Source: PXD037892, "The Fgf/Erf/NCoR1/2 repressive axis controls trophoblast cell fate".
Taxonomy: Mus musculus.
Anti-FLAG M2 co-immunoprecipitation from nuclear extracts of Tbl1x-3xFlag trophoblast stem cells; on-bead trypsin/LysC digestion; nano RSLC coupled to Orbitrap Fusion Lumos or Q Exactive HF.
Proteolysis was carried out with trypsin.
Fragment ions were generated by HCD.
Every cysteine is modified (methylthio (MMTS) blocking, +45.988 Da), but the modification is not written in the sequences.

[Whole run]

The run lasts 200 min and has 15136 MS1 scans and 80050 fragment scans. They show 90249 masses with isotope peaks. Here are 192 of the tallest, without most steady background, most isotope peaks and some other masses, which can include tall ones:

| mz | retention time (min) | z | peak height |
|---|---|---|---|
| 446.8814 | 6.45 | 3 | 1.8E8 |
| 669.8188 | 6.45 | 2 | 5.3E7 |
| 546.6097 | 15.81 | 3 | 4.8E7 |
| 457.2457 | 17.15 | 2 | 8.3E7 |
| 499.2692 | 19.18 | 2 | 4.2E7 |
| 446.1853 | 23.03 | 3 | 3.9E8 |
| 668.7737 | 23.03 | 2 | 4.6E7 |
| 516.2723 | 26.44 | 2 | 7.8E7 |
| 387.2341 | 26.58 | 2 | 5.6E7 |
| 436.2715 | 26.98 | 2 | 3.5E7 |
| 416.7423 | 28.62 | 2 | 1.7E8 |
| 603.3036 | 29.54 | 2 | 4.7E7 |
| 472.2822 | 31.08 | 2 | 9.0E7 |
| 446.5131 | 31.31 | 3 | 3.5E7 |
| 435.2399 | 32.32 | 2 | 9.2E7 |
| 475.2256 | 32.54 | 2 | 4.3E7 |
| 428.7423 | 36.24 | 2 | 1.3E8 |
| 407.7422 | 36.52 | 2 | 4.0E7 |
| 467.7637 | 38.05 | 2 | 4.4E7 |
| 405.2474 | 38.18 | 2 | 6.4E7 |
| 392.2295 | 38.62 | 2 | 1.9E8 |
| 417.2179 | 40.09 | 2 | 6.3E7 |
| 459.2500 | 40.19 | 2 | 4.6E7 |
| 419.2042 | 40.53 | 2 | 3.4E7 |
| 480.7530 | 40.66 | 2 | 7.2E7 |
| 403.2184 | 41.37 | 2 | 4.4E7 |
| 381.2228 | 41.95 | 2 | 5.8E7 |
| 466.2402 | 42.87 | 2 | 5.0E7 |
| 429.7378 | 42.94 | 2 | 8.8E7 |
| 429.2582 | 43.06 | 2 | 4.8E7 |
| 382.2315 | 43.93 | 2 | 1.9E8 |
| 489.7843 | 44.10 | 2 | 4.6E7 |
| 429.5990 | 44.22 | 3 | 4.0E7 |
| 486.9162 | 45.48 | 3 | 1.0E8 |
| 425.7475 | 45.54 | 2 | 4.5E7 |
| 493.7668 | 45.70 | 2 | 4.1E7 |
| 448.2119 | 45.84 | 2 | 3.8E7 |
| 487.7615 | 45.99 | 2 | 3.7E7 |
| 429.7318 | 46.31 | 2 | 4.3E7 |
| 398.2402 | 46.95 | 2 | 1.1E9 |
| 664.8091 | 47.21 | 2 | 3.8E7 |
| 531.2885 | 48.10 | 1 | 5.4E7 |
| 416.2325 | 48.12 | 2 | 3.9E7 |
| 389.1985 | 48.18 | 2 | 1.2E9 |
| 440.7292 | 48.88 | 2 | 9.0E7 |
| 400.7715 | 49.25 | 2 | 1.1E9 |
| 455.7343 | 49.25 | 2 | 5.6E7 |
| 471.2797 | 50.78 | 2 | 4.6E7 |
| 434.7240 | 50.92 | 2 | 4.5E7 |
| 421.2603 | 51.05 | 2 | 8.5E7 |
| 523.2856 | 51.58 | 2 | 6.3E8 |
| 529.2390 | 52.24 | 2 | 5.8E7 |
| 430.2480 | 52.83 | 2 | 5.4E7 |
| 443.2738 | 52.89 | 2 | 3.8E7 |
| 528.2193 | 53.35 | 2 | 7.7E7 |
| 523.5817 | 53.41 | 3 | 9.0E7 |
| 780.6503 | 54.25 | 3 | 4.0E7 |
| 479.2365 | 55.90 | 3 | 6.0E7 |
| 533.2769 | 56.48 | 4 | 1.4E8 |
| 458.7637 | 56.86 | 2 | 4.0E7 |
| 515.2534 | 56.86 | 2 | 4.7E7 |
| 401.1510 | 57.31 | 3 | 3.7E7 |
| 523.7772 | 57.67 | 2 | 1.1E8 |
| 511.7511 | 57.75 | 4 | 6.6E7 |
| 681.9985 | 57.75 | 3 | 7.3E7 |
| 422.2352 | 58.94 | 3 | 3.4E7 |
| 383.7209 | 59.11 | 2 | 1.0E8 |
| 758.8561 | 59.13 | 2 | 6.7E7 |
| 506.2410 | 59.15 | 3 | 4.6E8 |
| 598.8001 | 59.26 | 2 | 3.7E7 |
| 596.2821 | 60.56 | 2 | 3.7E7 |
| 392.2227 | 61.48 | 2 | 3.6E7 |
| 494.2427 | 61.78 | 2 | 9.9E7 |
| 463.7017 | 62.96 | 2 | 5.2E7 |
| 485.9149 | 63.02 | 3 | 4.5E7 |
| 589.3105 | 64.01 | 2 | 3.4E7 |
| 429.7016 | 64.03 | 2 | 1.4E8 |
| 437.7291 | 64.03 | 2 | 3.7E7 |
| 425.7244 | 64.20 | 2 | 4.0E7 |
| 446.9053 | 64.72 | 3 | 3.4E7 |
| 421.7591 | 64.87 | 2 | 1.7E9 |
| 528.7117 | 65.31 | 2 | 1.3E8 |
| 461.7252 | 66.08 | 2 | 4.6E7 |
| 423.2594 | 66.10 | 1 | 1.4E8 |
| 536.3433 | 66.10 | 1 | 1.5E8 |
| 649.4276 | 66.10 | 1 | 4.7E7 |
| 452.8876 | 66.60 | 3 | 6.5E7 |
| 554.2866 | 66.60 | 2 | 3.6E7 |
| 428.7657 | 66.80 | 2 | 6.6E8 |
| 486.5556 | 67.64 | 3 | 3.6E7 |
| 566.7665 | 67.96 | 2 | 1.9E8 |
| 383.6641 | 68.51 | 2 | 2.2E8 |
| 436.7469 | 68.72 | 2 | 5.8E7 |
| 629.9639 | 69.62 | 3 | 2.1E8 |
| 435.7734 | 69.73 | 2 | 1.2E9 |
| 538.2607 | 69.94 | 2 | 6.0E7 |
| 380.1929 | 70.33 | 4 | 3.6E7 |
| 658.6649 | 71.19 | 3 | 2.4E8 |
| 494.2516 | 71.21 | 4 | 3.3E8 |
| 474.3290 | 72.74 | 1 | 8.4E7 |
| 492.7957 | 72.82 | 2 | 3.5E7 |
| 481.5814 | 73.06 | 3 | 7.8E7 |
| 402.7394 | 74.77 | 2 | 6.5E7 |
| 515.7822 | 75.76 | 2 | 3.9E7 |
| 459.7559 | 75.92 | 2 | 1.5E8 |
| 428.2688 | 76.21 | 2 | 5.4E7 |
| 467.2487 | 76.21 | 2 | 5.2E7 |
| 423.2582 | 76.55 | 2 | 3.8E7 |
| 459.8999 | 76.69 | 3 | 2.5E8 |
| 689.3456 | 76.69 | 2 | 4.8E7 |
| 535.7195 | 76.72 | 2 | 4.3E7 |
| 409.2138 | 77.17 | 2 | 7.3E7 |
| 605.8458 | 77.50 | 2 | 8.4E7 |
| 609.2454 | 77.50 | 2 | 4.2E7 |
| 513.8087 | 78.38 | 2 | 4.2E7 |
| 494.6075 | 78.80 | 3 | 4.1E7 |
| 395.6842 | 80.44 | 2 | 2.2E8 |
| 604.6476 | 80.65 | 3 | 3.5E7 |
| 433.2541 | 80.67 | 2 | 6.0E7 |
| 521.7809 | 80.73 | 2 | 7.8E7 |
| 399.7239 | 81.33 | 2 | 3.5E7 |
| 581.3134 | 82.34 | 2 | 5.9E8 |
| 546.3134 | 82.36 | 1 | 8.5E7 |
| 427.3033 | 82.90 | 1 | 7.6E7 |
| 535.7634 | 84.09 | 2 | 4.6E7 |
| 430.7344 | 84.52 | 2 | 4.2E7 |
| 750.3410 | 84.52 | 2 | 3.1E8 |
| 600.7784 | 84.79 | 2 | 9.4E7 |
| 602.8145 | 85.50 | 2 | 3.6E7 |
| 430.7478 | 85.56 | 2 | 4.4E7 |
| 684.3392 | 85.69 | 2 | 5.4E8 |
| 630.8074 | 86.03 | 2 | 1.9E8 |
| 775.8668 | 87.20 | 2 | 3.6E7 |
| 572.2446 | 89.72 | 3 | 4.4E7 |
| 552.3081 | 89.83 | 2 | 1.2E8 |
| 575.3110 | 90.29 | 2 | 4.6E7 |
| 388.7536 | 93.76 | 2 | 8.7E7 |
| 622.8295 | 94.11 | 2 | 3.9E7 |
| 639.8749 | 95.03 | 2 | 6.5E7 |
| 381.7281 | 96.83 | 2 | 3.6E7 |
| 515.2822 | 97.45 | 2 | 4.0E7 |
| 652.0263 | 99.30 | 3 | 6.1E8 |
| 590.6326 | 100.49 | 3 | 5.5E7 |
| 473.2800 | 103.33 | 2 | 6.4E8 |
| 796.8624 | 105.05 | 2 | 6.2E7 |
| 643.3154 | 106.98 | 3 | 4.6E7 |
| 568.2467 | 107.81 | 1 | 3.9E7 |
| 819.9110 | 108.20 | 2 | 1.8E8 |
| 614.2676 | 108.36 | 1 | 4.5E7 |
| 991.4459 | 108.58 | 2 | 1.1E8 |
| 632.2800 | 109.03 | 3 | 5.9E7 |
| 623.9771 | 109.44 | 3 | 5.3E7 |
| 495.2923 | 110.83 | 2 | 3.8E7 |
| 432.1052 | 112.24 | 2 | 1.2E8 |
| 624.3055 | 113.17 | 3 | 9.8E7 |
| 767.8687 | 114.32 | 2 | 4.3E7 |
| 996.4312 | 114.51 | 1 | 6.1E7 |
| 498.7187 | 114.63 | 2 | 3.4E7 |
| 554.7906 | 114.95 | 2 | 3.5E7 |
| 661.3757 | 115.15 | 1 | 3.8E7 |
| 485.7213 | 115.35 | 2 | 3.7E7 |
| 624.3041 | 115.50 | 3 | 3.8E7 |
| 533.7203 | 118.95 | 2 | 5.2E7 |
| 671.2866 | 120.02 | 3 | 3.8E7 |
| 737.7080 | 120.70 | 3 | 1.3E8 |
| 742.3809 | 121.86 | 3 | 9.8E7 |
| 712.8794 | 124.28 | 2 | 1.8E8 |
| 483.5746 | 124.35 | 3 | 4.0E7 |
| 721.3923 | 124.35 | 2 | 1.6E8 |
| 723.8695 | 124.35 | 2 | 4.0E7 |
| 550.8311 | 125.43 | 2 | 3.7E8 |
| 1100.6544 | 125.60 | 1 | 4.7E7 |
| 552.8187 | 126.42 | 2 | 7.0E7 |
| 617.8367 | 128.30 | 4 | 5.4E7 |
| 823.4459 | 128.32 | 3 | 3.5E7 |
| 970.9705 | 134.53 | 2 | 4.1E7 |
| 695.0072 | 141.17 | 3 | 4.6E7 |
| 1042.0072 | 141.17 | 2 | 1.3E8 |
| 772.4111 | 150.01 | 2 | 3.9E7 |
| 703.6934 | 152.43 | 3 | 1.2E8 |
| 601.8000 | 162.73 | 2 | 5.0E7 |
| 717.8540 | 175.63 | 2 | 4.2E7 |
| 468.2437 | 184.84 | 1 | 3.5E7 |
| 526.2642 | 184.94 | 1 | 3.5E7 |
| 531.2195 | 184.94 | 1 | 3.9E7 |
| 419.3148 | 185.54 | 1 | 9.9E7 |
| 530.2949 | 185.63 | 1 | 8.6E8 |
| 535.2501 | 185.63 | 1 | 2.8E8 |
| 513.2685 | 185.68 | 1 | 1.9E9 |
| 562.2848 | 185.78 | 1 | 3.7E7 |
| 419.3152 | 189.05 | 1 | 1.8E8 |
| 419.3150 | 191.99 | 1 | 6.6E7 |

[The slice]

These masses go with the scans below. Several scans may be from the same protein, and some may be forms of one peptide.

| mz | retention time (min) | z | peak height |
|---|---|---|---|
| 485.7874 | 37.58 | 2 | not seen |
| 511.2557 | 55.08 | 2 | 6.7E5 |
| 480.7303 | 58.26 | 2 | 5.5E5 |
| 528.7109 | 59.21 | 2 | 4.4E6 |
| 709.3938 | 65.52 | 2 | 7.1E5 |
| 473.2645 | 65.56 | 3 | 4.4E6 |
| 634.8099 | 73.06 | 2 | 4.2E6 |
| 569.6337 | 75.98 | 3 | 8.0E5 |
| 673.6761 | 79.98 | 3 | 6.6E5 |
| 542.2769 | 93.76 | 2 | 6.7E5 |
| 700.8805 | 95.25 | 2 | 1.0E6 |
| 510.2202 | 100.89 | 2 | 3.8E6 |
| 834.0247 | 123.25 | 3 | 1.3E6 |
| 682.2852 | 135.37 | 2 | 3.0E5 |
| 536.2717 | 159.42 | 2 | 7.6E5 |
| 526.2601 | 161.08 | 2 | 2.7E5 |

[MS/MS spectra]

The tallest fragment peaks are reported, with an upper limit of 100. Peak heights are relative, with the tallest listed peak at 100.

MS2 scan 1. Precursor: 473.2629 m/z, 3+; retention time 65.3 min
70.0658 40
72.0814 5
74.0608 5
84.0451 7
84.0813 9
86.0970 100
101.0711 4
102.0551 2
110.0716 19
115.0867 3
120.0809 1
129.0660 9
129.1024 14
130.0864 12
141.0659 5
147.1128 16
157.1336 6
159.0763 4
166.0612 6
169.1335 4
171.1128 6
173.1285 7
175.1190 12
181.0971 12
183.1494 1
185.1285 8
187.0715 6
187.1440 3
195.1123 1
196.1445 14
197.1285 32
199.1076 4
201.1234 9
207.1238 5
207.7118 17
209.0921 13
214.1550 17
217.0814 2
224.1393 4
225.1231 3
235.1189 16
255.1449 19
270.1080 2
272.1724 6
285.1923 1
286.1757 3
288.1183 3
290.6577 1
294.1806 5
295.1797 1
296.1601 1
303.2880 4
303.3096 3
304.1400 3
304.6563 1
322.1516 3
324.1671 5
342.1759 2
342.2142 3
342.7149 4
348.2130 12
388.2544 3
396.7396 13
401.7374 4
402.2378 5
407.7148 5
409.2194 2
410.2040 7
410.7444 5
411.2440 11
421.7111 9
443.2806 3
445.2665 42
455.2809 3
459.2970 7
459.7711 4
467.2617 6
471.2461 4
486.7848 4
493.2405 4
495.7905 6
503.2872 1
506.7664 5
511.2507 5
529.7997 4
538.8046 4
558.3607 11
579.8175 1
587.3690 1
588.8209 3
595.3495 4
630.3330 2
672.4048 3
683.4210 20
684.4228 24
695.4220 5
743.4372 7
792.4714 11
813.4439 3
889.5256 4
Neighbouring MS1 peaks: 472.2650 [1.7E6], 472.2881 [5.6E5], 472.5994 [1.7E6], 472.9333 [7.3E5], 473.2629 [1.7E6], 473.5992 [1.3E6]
Assignment: QIADTPPHVAAGLK
Certainty: very high
Peak labels: y1+ at 147.1128, y1++ at 74.0608, y4+ at 388.2544, y5+ at 459.2970, y6+ at 558.3607, y7+ at 695.4220, y7++ at 348.2130, y8+ at 792.4714, y8++ at 396.7396, y9+ at 889.5256, y9++ at 445.2665, y10++ at 495.7905, y12++ at 588.8209, y1-H2O+ at 129.1024, y1-NH3+ at 130.0864, y10-H2O++ at 486.7848, y12-H2O++ at 579.8175, b2-H2O+ at 224.1393, b2-NH3+ at 225.1231, b3-H2O+ at 295.1797, b3-NH3+ at 296.1601, b4-H2O+ at 410.2040, b5-H2O+ at 511.2507, b8-H2O++ at 421.7111, b9-H2O++ at 471.2461, b10-H2O++ at 506.7664, a1+ at 101.0711, a2+ at 214.1550, a3+ at 285.1923, precursor-H2O+++ at 467.2617, AG internal at 129.0660, IA-CO internal at 157.1336, AD-CO internal at 159.0763, VA internal at 171.1128, TP-H2O internal at 181.0971, IA internal at 185.1285, AD internal at 187.0715, PP internal at 195.1123, TP internal at 199.1076, PH-CO internal at 207.1238, DT internal at 217.0814, PH internal at 235.1189, ADT-H2O internal at 270.1080, ADT internal at 288.1183, P immonium at 70.0658, V immonium at 72.0814, Q-NH3 immonium at 84.0451, K-NH3 immonium at 84.0813, L/I immonium at 86.0970, H immonium at 110.0716

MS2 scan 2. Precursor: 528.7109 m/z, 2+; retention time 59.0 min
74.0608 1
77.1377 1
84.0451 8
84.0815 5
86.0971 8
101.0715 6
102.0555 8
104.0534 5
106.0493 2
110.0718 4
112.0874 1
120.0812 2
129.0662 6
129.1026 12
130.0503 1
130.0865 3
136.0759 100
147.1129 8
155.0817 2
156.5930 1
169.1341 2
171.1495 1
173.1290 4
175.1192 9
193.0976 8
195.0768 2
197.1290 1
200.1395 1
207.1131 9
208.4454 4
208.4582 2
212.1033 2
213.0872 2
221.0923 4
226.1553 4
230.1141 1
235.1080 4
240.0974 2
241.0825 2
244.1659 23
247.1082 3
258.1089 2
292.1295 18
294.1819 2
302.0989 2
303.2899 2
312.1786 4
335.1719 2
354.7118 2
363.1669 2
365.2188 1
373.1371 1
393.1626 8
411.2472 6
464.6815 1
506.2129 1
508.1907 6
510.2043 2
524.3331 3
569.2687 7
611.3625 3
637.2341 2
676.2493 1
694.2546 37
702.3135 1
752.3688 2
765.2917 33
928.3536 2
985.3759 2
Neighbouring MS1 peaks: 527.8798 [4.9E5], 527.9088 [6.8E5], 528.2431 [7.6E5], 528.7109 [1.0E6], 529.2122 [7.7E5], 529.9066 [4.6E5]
Assignment: AGYAGEDCPK
Certainty: very high
Peak labels: y1+ at 147.1129, y2+ at 244.1659, y3+ at 393.1626, y4+ at 508.1907, y5+ at 637.2341, y6+ at 694.2546, y7+ at 765.2917, y8+ at 928.3536, y8++ at 464.6815, y9+ at 985.3759, b2+ at 129.0662, b3+ at 292.1295, b4+ at 363.1669, y1-H2O+ at 129.1026, y1-NH3+ at 130.0865, y2-H2O+ at 226.1553, y6-H2O+ at 676.2493, a2+ at 101.0715, a4+ at 335.1719, GY-CO internal at 193.0976, YA-CO internal at 207.1131, GY internal at 221.0923, YA internal at 235.1080, AGE-H2O internal at 240.0974, AGE internal at 258.1089, GED internal at 302.0989, AGED internal at 373.1371, E-H2O immonium at 84.0451, K-NH3 immonium at 84.0815, E immonium at 102.0555, Y immonium at 136.0759

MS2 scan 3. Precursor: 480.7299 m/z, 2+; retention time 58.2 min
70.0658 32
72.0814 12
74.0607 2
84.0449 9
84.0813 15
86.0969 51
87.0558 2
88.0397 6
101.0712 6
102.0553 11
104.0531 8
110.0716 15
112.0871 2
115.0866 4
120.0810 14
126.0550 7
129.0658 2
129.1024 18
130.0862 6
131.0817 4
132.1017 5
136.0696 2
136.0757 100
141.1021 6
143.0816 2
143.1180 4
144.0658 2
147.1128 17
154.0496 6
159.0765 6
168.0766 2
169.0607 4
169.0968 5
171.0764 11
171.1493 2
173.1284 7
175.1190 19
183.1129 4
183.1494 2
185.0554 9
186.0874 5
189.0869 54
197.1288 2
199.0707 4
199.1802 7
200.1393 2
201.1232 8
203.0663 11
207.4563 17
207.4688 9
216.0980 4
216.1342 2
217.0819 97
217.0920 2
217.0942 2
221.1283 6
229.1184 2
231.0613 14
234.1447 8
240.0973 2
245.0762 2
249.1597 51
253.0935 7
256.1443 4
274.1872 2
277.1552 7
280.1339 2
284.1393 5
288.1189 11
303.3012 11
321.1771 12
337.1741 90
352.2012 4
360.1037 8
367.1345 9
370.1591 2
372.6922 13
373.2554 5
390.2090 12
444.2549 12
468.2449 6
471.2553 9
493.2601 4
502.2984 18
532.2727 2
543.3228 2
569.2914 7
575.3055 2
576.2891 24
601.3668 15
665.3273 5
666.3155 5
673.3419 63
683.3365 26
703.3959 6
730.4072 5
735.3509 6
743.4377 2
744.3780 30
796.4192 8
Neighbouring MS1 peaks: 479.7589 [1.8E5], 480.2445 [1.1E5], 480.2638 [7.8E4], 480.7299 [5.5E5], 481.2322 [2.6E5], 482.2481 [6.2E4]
Assignment: SEAPWNTR
Certainty: high
Peak labels: y1+ at 175.1190, y3+ at 390.2090, y4+ at 576.2891, y5+ at 673.3419, y5++ at 337.1741, y6+ at 744.3780, y6++ at 372.6922, b2+ at 217.0819, b3+ at 288.1189, y4-NH3++ at 280.1339, b2-H2O+ at 199.0707, a2+ at 189.0869, P immonium at 70.0658, T immonium at 74.0607, E-H2O immonium at 84.0449, N immonium at 87.0558, E immonium at 102.0553, R-NH3 immonium at 112.0871

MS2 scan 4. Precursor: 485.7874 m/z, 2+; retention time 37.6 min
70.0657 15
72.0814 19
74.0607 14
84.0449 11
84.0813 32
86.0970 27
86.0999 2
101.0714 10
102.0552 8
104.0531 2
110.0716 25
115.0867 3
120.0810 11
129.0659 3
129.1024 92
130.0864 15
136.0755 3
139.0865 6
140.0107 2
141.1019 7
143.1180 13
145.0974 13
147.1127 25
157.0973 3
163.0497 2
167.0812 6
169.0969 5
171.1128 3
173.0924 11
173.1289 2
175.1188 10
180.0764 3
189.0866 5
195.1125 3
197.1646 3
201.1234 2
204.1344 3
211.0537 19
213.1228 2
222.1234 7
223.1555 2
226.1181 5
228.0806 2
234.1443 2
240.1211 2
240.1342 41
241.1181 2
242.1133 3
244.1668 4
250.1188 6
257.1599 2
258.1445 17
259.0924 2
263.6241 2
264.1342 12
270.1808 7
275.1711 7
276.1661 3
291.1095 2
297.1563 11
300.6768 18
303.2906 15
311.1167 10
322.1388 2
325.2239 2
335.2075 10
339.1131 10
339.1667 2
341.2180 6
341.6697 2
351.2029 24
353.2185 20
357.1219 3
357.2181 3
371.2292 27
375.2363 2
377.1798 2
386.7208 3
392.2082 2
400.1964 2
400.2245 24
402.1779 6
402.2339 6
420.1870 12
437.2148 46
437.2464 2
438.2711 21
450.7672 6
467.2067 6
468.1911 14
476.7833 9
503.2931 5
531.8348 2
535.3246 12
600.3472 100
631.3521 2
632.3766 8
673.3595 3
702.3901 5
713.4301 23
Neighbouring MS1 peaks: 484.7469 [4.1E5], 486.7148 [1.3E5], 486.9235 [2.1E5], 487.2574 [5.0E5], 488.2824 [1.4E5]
Assignment: EKLPQVTR
Certainty: very high
Peak labels: y1+ at 175.1188, y2+ at 276.1661, y3+ at 375.2363, y4+ at 503.2931, y5+ at 600.3472, y5++ at 300.6768, y6+ at 713.4301, y6++ at 357.2181, b2+ at 258.1445, b3+ at 371.2292, b2-H2O+ at 240.1342, b2-NH3+ at 241.1181, b3-H2O+ at 353.2185, a1+ at 102.0552, precursor-H2O++ at 476.7833, LPQV internal at 438.2711, P immonium at 70.0657, V immonium at 72.0814, T immonium at 74.0607, E-H2O immonium at 84.0449, K-NH3 immonium at 84.0813, L/I immonium at 86.0970, Q immonium at 101.0714

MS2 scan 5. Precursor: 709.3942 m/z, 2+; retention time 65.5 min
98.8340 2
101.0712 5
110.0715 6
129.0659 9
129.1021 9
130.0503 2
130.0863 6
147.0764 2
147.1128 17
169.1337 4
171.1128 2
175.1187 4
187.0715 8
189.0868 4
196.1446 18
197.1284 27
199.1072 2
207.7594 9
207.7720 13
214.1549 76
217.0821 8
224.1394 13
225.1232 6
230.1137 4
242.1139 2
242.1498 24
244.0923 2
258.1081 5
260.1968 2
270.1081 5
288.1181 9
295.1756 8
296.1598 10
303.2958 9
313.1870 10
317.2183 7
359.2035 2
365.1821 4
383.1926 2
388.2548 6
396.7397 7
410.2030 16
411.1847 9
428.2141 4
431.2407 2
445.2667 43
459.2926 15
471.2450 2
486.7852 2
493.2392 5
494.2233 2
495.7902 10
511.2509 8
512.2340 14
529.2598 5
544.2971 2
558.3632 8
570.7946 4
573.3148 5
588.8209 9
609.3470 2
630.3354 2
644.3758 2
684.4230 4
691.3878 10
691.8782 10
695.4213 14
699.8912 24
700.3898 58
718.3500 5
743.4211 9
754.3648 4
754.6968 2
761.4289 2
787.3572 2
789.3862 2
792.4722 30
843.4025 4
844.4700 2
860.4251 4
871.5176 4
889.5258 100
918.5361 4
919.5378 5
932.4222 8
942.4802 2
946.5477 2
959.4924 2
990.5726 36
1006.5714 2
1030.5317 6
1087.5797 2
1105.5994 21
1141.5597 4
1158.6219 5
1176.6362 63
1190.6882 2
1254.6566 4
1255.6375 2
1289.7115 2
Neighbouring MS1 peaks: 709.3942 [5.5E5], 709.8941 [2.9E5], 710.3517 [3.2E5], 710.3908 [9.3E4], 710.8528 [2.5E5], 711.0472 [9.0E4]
Same neutral mass as scan 1, at another charge and at about the same time. The peaks in common include that scan's y6+, y7+, y8+, y8++, y9+, y9++, y10++ and y12++.
Assignment: QIADTPPHVAAGLK
Certainty: very high
Peak labels: y1+ at 147.1128, y2+ at 260.1968, y3+ at 317.2183, y4+ at 388.2548, y5+ at 459.2926, y6+ at 558.3632, y7+ at 695.4213, y8+ at 792.4722, y8++ at 396.7397, y9+ at 889.5258, y9++ at 445.2667, y10+ at 990.5726, y10++ at 495.7902, y11+ at 1105.5994, y12+ at 1176.6362, y12++ at 588.8209, y13+ at 1289.7115, b2+ at 242.1498, b3+ at 313.1870, b4+ at 428.2141, b5+ at 529.2598, b8+ at 860.4251, b9+ at 959.4924, b10+ at 1030.5317, y1-H2O+ at 129.1021, y1-NH3+ at 130.0863, y10-H2O++ at 486.7852, y11-H2O+ at 1087.5797, y11-H2O++ at 544.2971, y12-H2O+ at 1158.6219, b2-H2O+ at 224.1394, b2-NH3+ at 225.1232, b3-H2O+ at 295.1756, b3-NH3+ at 296.1598, b4-H2O+ at 410.2030, b4-NH3+ at 411.1847, b5-H2O+ at 511.2509, b5-NH3+ at 512.2340, b8-NH3+ at 843.4025, b9-H2O++ at 471.2450, b12-NH3+ at 1141.5597, b12-H2O++ at 570.7946, b13-NH3+ at 1254.6566, a1+ at 101.0712, a2+ at 214.1549, precursor-H2O++ at 700.3898, AG internal at 129.0659, VA internal at 171.1128, AD internal at 187.0715, DT-CO internal at 189.0868, TP internal at 199.1072, DT internal at 217.0821, ADT-H2O internal at 270.1081, ADT internal at 288.1181, PPHV internal at 431.2407, PPHVAA internal at 573.3148, H immonium at 110.0715

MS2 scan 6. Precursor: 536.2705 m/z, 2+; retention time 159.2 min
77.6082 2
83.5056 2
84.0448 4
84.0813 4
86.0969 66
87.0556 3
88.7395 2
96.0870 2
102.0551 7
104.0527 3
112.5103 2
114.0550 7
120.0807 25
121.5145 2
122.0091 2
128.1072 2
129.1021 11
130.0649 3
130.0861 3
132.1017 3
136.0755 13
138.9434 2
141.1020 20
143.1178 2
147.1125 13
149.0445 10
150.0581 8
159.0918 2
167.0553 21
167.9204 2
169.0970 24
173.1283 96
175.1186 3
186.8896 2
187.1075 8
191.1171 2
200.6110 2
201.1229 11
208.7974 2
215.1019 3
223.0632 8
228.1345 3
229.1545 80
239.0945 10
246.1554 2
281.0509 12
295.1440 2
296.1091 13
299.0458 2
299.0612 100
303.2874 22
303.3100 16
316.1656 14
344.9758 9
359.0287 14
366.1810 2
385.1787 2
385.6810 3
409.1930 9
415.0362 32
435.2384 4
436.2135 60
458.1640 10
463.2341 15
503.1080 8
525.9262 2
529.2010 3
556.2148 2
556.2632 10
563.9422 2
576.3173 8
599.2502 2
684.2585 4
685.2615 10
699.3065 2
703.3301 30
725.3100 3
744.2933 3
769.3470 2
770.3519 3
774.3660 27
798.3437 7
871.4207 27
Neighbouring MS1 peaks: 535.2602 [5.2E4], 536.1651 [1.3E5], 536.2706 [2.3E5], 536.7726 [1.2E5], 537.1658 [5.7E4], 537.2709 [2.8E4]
Assignment: SIPAFFLCK
Certainty: very high
Peak labels: y1+ at 147.1125, y2+ at 296.1091, y3+ at 409.1930, y4+ at 556.2632, y5+ at 703.3301, y6+ at 774.3660, y7+ at 871.4207, y7++ at 436.2135, b2+ at 201.1229, y1-H2O+ at 129.1021, y1-NH3+ at 130.0861, a2+ at 173.1283, PAF internal at 316.1656, AFF internal at 366.1810, PAFF internal at 463.2341, PAFFL internal at 576.3173, PAFFLC internal at 725.3100, K-NH3 immonium at 84.0813, L/I immonium at 86.0969, F immonium at 120.0807

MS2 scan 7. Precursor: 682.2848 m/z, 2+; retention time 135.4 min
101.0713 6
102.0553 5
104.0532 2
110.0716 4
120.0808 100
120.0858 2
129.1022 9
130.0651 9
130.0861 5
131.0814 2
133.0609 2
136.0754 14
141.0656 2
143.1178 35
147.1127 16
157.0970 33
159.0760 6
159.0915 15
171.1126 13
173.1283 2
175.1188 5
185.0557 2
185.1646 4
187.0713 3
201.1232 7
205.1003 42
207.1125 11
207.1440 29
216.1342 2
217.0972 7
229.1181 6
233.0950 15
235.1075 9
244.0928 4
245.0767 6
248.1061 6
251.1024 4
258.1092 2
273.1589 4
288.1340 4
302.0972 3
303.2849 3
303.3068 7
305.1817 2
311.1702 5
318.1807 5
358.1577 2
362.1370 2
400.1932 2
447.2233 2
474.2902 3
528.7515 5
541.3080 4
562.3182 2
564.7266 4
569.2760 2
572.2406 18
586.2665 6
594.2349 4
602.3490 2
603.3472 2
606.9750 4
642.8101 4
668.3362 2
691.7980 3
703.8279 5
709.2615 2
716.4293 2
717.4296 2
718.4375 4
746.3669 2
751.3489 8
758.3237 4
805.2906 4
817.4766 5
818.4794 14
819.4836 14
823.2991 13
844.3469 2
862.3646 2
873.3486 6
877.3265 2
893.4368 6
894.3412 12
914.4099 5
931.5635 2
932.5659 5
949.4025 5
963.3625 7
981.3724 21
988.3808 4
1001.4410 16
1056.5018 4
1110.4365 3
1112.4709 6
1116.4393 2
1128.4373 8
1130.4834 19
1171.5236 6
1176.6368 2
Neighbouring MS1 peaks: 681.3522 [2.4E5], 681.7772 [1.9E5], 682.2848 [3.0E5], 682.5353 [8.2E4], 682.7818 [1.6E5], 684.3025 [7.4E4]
Assignment: TMESYCQDVLK picked at isotope +1
Certainty: high
Peak labels: y1+ at 147.1127, y4+ at 474.2902, y5+ at 602.3490, y6+ at 751.3489, y7+ at 914.4099, y8+ at 1001.4410, y9+ at 1130.4834, b2+ at 233.0950, b3+ at 362.1370, y1-H2O+ at 129.1022, y1-NH3+ at 130.0861, y9-H2O+ at 1112.4709, a2+ at 205.1003, Q immonium at 101.0713, E immonium at 102.0553, M immonium at 104.0532, Y immonium at 136.0754, y5+ M+1 at 603.3472

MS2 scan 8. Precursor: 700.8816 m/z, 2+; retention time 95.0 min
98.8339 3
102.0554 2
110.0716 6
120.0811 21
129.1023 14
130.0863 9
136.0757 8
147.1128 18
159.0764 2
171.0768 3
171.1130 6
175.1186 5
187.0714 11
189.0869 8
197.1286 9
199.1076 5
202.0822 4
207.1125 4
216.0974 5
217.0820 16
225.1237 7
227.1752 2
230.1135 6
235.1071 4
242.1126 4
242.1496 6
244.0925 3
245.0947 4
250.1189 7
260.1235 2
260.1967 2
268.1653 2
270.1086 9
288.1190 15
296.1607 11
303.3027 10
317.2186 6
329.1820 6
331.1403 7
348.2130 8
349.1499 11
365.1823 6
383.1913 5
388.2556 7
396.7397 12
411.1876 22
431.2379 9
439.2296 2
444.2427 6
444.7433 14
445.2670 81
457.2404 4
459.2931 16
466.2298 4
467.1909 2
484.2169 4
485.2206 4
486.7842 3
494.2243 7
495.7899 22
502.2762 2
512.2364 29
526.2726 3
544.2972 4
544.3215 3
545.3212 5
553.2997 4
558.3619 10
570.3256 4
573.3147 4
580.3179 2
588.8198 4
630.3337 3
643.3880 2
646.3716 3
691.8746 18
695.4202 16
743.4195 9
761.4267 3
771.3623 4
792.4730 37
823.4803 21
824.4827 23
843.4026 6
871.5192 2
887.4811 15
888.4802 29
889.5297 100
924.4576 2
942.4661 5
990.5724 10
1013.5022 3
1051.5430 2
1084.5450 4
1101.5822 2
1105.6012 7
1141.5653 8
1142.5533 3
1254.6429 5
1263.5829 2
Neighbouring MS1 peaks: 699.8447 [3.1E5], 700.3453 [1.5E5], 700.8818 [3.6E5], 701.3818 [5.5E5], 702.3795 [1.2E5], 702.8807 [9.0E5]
Relative to scan 1, the neutral mass is about 17.02 Da lighter. Recurring here: scan 1's y7+, y7++, y8+, y8++, y9+, y9++, y10++ and y12++.
Assignment: [-17.0265]-QIADTPPHVAAGLK
Certainty: very high
Peak labels: y1+ at 147.1128, y2+ at 260.1967, y3+ at 317.2186, y4+ at 388.2556, y5+ at 459.2931, y6+ at 558.3619, y7+ at 695.4202, y7++ at 348.2130, y8+ at 792.4730, y8++ at 396.7397, y9+ at 889.5297, y9++ at 445.2670, y10+ at 990.5724, y10++ at 495.7899, y11+ at 1105.6012, y11++ at 553.2997, y12++ at 588.8198, b2+ at 225.1237, b3+ at 296.1607, b4+ at 411.1876, b5+ at 512.2364, b8+ at 843.4026, b9+ at 942.4661, b10+ at 1013.5022, b11+ at 1084.5450, b12+ at 1141.5653, b13+ at 1254.6429, y1-H2O+ at 129.1023, y1-NH3+ at 130.0863, y10-H2O++ at 486.7842, y11-H2O++ at 544.2972, b2-H2O+ at 207.1125, b5-H2O+ at 494.2243, b9-H2O+ at 924.4576, a2+ at 197.1286, a3+ at 268.1653, a4+ at 383.1913, precursor-H2O++ at 691.8746, AD-CO internal at 159.0764, VA internal at 171.1130, AD internal at 187.0714, DT-CO internal at 189.0869, TP internal at 199.1076, DT internal at 217.0820, VAA internal at 242.1496, ADT-H2O internal at 270.1086, ADT internal at 288.1190, PPHVA internal at 502.2762, PPHVAA internal at 573.3147, H immonium at 110.0716
Another precursor seems to contribute: FSNYPM[+15.9949]VLGAQR, charge 2, m/z 699.85; its peaks: y1+ at 175.1186, b2+ at 235.1071, b3+ at 349.1499, y4+ at 431.2379, y5+ at 544.3215, y6+ at 643.3880, y8+ at 887.4811

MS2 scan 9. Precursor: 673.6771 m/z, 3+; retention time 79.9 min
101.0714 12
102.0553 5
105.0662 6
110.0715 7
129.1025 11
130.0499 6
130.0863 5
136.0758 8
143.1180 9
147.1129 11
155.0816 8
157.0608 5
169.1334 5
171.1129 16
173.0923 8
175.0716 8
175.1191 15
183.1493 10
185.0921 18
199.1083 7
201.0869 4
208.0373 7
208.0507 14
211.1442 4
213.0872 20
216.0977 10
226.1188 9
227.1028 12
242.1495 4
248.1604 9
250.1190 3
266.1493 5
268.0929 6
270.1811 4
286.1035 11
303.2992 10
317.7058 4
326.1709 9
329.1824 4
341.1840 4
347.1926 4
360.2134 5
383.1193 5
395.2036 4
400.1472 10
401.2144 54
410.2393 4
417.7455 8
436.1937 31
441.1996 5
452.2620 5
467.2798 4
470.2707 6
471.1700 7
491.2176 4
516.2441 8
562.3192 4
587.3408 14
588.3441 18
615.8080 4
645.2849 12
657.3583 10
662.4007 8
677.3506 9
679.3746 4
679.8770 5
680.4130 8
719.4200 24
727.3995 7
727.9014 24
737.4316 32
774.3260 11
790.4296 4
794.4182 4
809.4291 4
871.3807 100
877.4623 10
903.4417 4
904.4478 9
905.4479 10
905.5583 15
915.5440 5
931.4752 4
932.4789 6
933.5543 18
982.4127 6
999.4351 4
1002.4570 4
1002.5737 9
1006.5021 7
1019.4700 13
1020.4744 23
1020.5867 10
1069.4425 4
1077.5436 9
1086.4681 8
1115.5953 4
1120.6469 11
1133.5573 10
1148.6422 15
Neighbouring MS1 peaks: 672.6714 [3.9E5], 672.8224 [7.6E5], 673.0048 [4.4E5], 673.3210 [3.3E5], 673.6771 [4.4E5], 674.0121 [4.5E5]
Assignment: EALRPIGPVSQPEEDPER
Certainty: very high
Peak labels: y1+ at 175.1191, y3+ at 401.2144, y4+ at 516.2441, y5+ at 645.2849, y6+ at 774.3260, y7+ at 871.3807, y7++ at 436.1937, y8+ at 999.4351, y9+ at 1086.4681, b2+ at 201.0869, b4+ at 470.2707, b6+ at 680.4130, b7+ at 737.4316, b8++ at 417.7455, b9+ at 933.5543, b9++ at 467.2798, b10+ at 1020.5867, b11+ at 1148.6422, y8-NH3+ at 982.4127, y8-H2O++ at 491.2176, y9-NH3+ at 1069.4425, b4-H2O+ at 452.2620, b6-H2O+ at 662.4007, b7-H2O+ at 719.4200, b7-H2O++ at 360.2134, b9-H2O+ at 915.5440, b10-H2O+ at 1002.5737, a1+ at 102.0553, a2+ at 173.0923, a9+ at 905.5583, a11+ at 1120.6469, IG-CO internal at 143.1180, GP internal at 155.0816, IG internal at 171.1129, PI-CO internal at 183.1493, PE-CO internal at 199.1083, PI internal at 211.1442, SQ internal at 216.0977, QP internal at 226.1188, PE internal at 227.1028, GPVS internal at 341.1840, PEED internal at 471.1700, Q immonium at 101.0714
Another precursor seems to contribute: DPLDSNDPEITK, charge 2, m/z 672.32; its peaks: y1+ at 147.1129, b2+ at 213.0872, y2+ at 248.1604, b3+ at 326.1709, b4+ at 441.1996, y5+ at 587.3408, y8+ at 903.4417

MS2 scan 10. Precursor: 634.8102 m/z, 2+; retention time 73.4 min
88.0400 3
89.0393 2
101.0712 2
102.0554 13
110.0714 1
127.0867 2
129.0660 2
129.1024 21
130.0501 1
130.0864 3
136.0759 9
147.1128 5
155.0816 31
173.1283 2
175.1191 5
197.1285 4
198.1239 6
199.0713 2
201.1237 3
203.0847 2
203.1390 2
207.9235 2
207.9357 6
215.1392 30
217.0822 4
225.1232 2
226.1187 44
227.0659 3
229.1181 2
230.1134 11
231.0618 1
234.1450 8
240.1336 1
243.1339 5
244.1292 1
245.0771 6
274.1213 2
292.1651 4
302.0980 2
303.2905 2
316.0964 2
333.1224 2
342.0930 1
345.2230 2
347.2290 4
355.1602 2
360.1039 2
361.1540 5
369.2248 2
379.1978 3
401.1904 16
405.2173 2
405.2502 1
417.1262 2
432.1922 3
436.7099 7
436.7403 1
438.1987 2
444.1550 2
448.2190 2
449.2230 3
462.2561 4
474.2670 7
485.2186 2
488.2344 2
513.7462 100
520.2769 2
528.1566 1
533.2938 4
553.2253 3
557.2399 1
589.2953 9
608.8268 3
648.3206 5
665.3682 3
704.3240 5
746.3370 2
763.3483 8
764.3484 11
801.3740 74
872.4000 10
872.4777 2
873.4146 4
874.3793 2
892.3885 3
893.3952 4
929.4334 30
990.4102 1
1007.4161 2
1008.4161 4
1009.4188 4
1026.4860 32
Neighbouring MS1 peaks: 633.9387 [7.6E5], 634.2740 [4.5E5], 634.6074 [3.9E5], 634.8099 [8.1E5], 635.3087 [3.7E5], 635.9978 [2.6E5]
Assignment: EIPGAPDDEAVR
Certainty: very high
Peak labels: y1+ at 175.1191, y3+ at 345.2230, y4+ at 474.2670, y5+ at 589.2953, y6+ at 704.3240, y7+ at 801.3740, y7++ at 401.1904, y8++ at 436.7099, y9+ at 929.4334, y10+ at 1026.4860, y10++ at 513.7462, b2+ at 243.1339, b2-H2O+ at 225.1232, b4-H2O+ at 379.1978, a1+ at 102.0554, a2+ at 215.1392, GA-CO internal at 101.0712, PG-CO internal at 127.0867, GA internal at 129.0660, PG internal at 155.0816, DE-CO internal at 217.0822, PGA internal at 226.1187, DE-H2O internal at 227.0659, DD internal at 231.0618, DE internal at 245.0771, DDE-H2O internal at 342.0930, DDE internal at 360.1039, PGAPD internal at 438.1987, PGAPDD internal at 553.2253, D immonium at 88.0400

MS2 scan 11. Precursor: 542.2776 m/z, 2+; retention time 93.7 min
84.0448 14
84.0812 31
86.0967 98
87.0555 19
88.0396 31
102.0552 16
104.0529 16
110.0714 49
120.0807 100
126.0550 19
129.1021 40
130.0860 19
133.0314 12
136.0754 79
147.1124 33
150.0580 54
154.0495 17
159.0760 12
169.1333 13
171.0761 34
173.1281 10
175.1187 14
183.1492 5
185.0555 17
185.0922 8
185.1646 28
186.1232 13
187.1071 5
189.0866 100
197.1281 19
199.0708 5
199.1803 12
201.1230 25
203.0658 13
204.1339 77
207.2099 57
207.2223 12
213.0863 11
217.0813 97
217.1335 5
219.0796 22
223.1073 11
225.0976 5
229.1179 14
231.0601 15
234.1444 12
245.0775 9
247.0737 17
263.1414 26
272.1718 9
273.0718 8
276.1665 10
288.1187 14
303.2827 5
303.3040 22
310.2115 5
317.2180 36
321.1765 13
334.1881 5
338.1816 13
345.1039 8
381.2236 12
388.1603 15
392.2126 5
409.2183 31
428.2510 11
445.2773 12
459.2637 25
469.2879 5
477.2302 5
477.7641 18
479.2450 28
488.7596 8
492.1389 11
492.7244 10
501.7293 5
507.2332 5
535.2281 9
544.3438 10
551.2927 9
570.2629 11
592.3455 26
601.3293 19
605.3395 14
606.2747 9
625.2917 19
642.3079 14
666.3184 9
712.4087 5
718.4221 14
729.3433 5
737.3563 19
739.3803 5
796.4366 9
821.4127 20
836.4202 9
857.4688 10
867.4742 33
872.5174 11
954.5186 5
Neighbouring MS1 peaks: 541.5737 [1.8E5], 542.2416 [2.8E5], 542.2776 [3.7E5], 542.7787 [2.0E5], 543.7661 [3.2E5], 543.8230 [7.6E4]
Assignment: SEASLHPVLM
Certainty: very high
Peak labels: y1+ at 150.0580, y2+ at 263.1414, y4+ at 459.2637, y7+ at 796.4366, y8+ at 867.4742, b2+ at 217.0813, b3+ at 288.1187, b6+ at 625.2917, b8+ at 821.4127, b2-H2O+ at 199.0708, a2+ at 189.0866, PVL internal at 310.2115, HPV internal at 334.1881, SLH internal at 338.1816, ASLH internal at 409.2183, E-H2O immonium at 84.0448, L/I immonium at 86.0967, E immonium at 102.0552, M immonium at 104.0529, H immonium at 110.0714

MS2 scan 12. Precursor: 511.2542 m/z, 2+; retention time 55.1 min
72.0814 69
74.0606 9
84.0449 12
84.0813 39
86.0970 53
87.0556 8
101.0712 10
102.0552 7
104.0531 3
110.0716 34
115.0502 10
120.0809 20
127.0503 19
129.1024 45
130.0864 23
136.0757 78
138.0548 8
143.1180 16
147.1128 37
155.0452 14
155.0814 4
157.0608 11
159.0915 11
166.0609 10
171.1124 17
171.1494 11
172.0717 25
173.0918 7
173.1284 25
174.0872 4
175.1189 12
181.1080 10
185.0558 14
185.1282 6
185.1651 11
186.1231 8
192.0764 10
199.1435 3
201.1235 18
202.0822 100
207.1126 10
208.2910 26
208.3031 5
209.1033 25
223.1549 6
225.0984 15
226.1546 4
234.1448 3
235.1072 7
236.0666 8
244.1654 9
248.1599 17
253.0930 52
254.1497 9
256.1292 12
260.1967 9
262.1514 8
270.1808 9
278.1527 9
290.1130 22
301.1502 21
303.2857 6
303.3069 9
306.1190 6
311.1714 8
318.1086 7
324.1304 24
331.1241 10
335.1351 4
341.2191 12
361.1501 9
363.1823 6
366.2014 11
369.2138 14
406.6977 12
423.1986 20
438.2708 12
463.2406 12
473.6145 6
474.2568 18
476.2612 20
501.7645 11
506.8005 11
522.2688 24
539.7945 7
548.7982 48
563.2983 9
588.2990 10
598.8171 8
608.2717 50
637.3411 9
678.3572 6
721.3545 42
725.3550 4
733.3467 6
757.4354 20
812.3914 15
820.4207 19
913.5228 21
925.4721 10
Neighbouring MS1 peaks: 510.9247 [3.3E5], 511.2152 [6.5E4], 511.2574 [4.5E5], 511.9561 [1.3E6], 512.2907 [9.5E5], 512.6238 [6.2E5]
Assignment: SNVLSNEMK
Certainty: very high
Peak labels: y1+ at 147.1128, y2+ at 278.1527, y5+ at 608.2717, y6+ at 721.3545, y7+ at 820.4207, b2+ at 202.0822, b3+ at 301.1502, y1-H2O+ at 129.1024, y1-NH3+ at 130.0864, b2-NH3+ at 185.0558, a2+ at 174.0872, SNE internal at 331.1241, V immonium at 72.0814, E-H2O immonium at 84.0449, K-NH3 immonium at 84.0813, L/I immonium at 86.0970, N immonium at 87.0556, E immonium at 102.0552, M immonium at 104.0531
Another precursor seems to contribute: DHAVVVGVYRPPPK, charge 3, m/z 511.96; its peaks: y2+ at 244.1654, b2+ at 253.0930, b3+ at 324.1304, y3+ at 341.2191, b4+ at 423.1986, y4+ at 438.2708, b5+ at 522.2688, b7+ at 678.3572, y6+ at 757.4354, y8+ at 913.5228

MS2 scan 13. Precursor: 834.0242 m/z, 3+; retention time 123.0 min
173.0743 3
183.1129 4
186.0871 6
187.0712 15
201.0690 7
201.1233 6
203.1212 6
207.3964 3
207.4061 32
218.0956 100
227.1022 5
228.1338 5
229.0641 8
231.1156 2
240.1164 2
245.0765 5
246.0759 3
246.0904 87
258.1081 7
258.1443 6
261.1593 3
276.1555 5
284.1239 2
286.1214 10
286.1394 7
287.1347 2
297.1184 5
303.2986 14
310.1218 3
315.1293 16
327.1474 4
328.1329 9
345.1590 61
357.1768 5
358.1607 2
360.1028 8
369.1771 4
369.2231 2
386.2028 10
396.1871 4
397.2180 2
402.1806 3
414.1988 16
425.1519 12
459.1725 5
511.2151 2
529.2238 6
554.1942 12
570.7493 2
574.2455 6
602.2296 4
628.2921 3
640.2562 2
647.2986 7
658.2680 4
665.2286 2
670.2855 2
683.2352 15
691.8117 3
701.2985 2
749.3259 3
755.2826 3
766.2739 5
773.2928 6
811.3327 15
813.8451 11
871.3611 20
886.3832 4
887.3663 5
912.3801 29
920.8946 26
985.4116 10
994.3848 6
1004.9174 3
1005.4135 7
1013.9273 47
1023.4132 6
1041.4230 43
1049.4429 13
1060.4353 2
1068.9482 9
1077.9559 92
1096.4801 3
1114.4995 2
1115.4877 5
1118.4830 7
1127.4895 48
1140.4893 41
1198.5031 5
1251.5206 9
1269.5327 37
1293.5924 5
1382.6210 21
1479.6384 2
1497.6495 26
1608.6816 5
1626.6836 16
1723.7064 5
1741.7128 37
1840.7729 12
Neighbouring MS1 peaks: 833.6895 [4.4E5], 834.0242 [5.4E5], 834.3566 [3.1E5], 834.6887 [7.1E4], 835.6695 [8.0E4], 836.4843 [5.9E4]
Assignment: NMVGAGEVDEDLEVETKEECEK picked at isotope +1
Certainty: very high
Peak labels: y2+ at 276.1555, y3+ at 425.1519, y4+ at 554.1942, y5+ at 683.2352, y6+ at 811.3327, y7+ at 912.3801, y8+ at 1041.4230, y9+ at 1140.4893, y9++ at 570.7493, y10+ at 1269.5327, y11+ at 1382.6210, y11++ at 691.8117, y12+ at 1497.6495, y12++ at 749.3259, y13+ at 1626.6836, y13++ at 813.8451, y14+ at 1741.7128, y14++ at 871.3611, y15+ at 1840.7729, y15++ at 920.8946, y16++ at 985.4116, y17++ at 1013.9273, y18++ at 1049.4429, y19++ at 1077.9559, y20++ at 1127.4895, b2+ at 246.0904, b3+ at 345.1590, b4+ at 402.1806, y2-H2O+ at 258.1443, y5-H2O+ at 665.2286, y8-H2O+ at 1023.4132, y10-H2O+ at 1251.5206, y12-H2O+ at 1479.6384, y13-H2O+ at 1608.6816, y14-H2O+ at 1723.7064, y17-H2O++ at 1004.9174, y17-NH3++ at 1005.4135, y19-H2O++ at 1068.9482, y20-H2O++ at 1118.4830, b2-NH3+ at 229.0641, b3-H2O+ at 327.1474, b3-NH3+ at 328.1329, a2+ at 218.0956, GAG internal at 186.0871, GE internal at 187.0712, MV-CO internal at 203.1212, VGA internal at 228.1338, MV internal at 231.1156, DE internal at 245.0765, AGE internal at 258.1081, GEV internal at 286.1394, GAGE internal at 315.1293, AGEV internal at 357.1768, EDL internal at 358.1607, DED internal at 360.1028, VDED internal at 459.1725

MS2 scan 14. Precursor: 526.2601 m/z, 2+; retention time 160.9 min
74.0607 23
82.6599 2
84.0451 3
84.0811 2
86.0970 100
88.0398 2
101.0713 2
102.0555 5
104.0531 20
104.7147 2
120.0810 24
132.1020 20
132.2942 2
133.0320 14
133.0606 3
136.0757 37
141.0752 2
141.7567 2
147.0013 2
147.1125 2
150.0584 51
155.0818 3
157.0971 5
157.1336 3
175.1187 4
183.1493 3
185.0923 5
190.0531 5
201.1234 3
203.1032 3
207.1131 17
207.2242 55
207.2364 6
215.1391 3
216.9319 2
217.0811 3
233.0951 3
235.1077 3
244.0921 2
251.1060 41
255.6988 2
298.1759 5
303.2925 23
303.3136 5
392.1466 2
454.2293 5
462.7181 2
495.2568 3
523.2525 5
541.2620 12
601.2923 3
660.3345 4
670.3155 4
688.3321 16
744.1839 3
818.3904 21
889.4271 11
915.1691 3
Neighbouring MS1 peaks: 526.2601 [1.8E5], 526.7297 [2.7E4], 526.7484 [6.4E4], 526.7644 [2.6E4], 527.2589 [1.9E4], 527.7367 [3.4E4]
Assignment: SPLAGDFITM
Certainty: very high
Peak labels: y1+ at 150.0584, y2+ at 251.1060, b2+ at 185.0923, b3+ at 298.1759, b6+ at 541.2620, b7+ at 688.3321, y2-H2O+ at 233.0951, b6-H2O+ at 523.2525, b7-H2O+ at 670.3155, a2+ at 157.0971, a7+ at 660.3345, IT internal at 215.1391, AGD internal at 244.0921, PLAGD internal at 454.2293, T immonium at 74.0607, L/I immonium at 86.0970, D immonium at 88.0398, M immonium at 104.0531, F immonium at 120.0810

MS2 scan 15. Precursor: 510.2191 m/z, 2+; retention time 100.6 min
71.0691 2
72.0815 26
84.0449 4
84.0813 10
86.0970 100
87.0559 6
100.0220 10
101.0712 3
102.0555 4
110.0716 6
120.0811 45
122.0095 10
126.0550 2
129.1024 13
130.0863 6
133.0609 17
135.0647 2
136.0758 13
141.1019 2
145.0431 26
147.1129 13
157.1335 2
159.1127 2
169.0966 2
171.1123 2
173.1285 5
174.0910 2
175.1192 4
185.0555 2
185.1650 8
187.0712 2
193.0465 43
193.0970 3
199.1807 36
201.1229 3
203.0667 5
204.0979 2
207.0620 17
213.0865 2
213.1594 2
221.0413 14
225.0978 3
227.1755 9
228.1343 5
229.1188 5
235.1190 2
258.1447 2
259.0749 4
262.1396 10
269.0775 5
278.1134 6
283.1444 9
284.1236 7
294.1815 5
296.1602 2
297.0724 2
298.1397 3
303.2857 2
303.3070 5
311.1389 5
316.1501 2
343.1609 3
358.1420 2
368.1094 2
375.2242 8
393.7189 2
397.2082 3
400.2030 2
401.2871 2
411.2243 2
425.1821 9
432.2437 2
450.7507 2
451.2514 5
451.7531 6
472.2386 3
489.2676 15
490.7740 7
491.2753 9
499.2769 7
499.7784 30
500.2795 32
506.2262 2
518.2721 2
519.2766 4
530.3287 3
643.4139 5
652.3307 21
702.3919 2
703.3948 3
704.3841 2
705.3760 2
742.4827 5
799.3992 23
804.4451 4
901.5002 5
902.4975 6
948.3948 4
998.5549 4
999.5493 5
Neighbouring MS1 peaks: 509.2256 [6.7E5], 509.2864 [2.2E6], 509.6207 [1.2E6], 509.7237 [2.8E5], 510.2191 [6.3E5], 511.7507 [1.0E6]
Assignment: ACFYNLDK
Certainty: very high
Peak labels: y1+ at 147.1129, y2+ at 262.1396, y3+ at 375.2242, y4+ at 489.2676, y5+ at 652.3307, y6+ at 799.3992, y6++ at 400.2030, y7+ at 948.3948, b2+ at 221.0413, b3+ at 368.1094, y1-H2O+ at 129.1024, y1-NH3+ at 130.0863, y4-NH3+ at 472.2386, a2+ at 193.0465, NLD internal at 343.1609, FYN internal at 425.1821, YNLD internal at 506.2262, K-NH3 immonium at 84.0813, L/I immonium at 86.0970, N immonium at 87.0559, F immonium at 120.0811, Y immonium at 136.0758

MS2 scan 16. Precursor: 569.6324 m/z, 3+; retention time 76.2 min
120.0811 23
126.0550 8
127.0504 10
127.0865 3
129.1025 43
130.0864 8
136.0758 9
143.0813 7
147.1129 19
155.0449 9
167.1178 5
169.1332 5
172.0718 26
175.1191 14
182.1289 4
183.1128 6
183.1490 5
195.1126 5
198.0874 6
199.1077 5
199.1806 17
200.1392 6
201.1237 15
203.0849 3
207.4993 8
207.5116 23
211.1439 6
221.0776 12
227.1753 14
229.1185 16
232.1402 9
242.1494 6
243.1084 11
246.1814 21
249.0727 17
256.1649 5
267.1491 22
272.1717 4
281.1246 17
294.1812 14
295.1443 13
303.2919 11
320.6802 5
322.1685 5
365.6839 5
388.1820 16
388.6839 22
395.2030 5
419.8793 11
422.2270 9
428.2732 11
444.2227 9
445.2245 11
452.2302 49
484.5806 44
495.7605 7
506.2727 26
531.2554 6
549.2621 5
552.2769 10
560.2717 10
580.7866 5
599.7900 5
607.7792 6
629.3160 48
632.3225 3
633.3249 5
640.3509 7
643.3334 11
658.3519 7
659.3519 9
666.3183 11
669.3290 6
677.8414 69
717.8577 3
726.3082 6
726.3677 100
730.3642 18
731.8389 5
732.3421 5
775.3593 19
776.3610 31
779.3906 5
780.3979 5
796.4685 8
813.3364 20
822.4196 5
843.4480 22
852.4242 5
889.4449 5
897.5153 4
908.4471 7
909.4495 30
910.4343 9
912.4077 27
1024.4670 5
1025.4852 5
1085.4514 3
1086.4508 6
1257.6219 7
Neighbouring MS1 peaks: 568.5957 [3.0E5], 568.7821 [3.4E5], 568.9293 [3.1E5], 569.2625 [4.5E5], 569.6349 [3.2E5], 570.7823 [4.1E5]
Assignment: AAIPPPVYEEPDRPR
Certainty: very high
Peak labels: y1+ at 175.1191, y2+ at 272.1717, y3+ at 428.2732, y5+ at 640.3509, y5++ at 320.6802, y8++ at 531.2554, y9++ at 580.7866, y10+ at 1257.6219, y10++ at 629.3160, y11++ at 677.8414, y12++ at 726.3677, y12+++ at 484.5806, b2+ at 143.0813, b3+ at 256.1649, y11-NH3++ at 669.3290, y12-NH3++ at 717.8577, PPV internal at 294.1812, Y immonium at 136.0758

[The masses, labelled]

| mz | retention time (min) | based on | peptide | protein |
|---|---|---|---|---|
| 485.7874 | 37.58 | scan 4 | EKLPQVTR | Actl6a |
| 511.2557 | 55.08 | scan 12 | SNVLSNEMK | Smc4 |
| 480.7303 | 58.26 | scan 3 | SEAPWNTR | Actl6a (or a close relative) |
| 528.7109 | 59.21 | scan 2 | AGYAGEDCPK | Actl6a (or a close relative) |
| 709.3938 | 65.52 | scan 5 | QIADTPPHVAAGLK | Rbm17 |
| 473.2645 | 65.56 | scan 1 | QIADTPPHVAAGLK | Rbm17 |
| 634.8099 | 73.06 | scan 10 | EIPGAPDDEAVR | Rbm17 |
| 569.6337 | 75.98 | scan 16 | AAIPPPVYEEPDRPR | Rbm17 |
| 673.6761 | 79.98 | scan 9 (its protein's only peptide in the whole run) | EALRPIGPVSQPEEDPER | Zfp512b (rests on one peptide) |
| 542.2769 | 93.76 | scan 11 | SEASLHPVLM | Actl6a |
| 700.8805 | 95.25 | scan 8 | [-17.0265]-QIADTPPHVAAGLK | Rbm17 |
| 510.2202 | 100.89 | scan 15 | ACFYNLDK | Rbm17 |
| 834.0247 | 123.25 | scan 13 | NMVGAGEVDEDLEVETKEECEK picked at isotope +1 | Rbm17 |
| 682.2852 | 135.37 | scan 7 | TMESYCQDVLK picked at isotope +1 | Gnl3l |
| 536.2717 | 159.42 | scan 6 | SIPAFFLCK | Actl6a |
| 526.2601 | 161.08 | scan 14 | SPLAGDFITM | Actl6a |

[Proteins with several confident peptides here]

- Scans 1, 5, 8, 10, 13, 15 and 16: 5 peptides of Splicing factor 45 (Rbm17, Q8JZX4). These scans cover residues 67-80, 207-221, 315-336, 347-358 and 388-395 of its 405 residues.
- Scans 2, 3, 4, 6, 11 and 14: 6 peptides of Actin-like protein 6A (Actl6a, Q9Z2N8). These scans cover residues 25-34, 113-130, 145-153, 195-204 and 241-248 of its 429 residues. 2 of the peptides could also come from a close relative.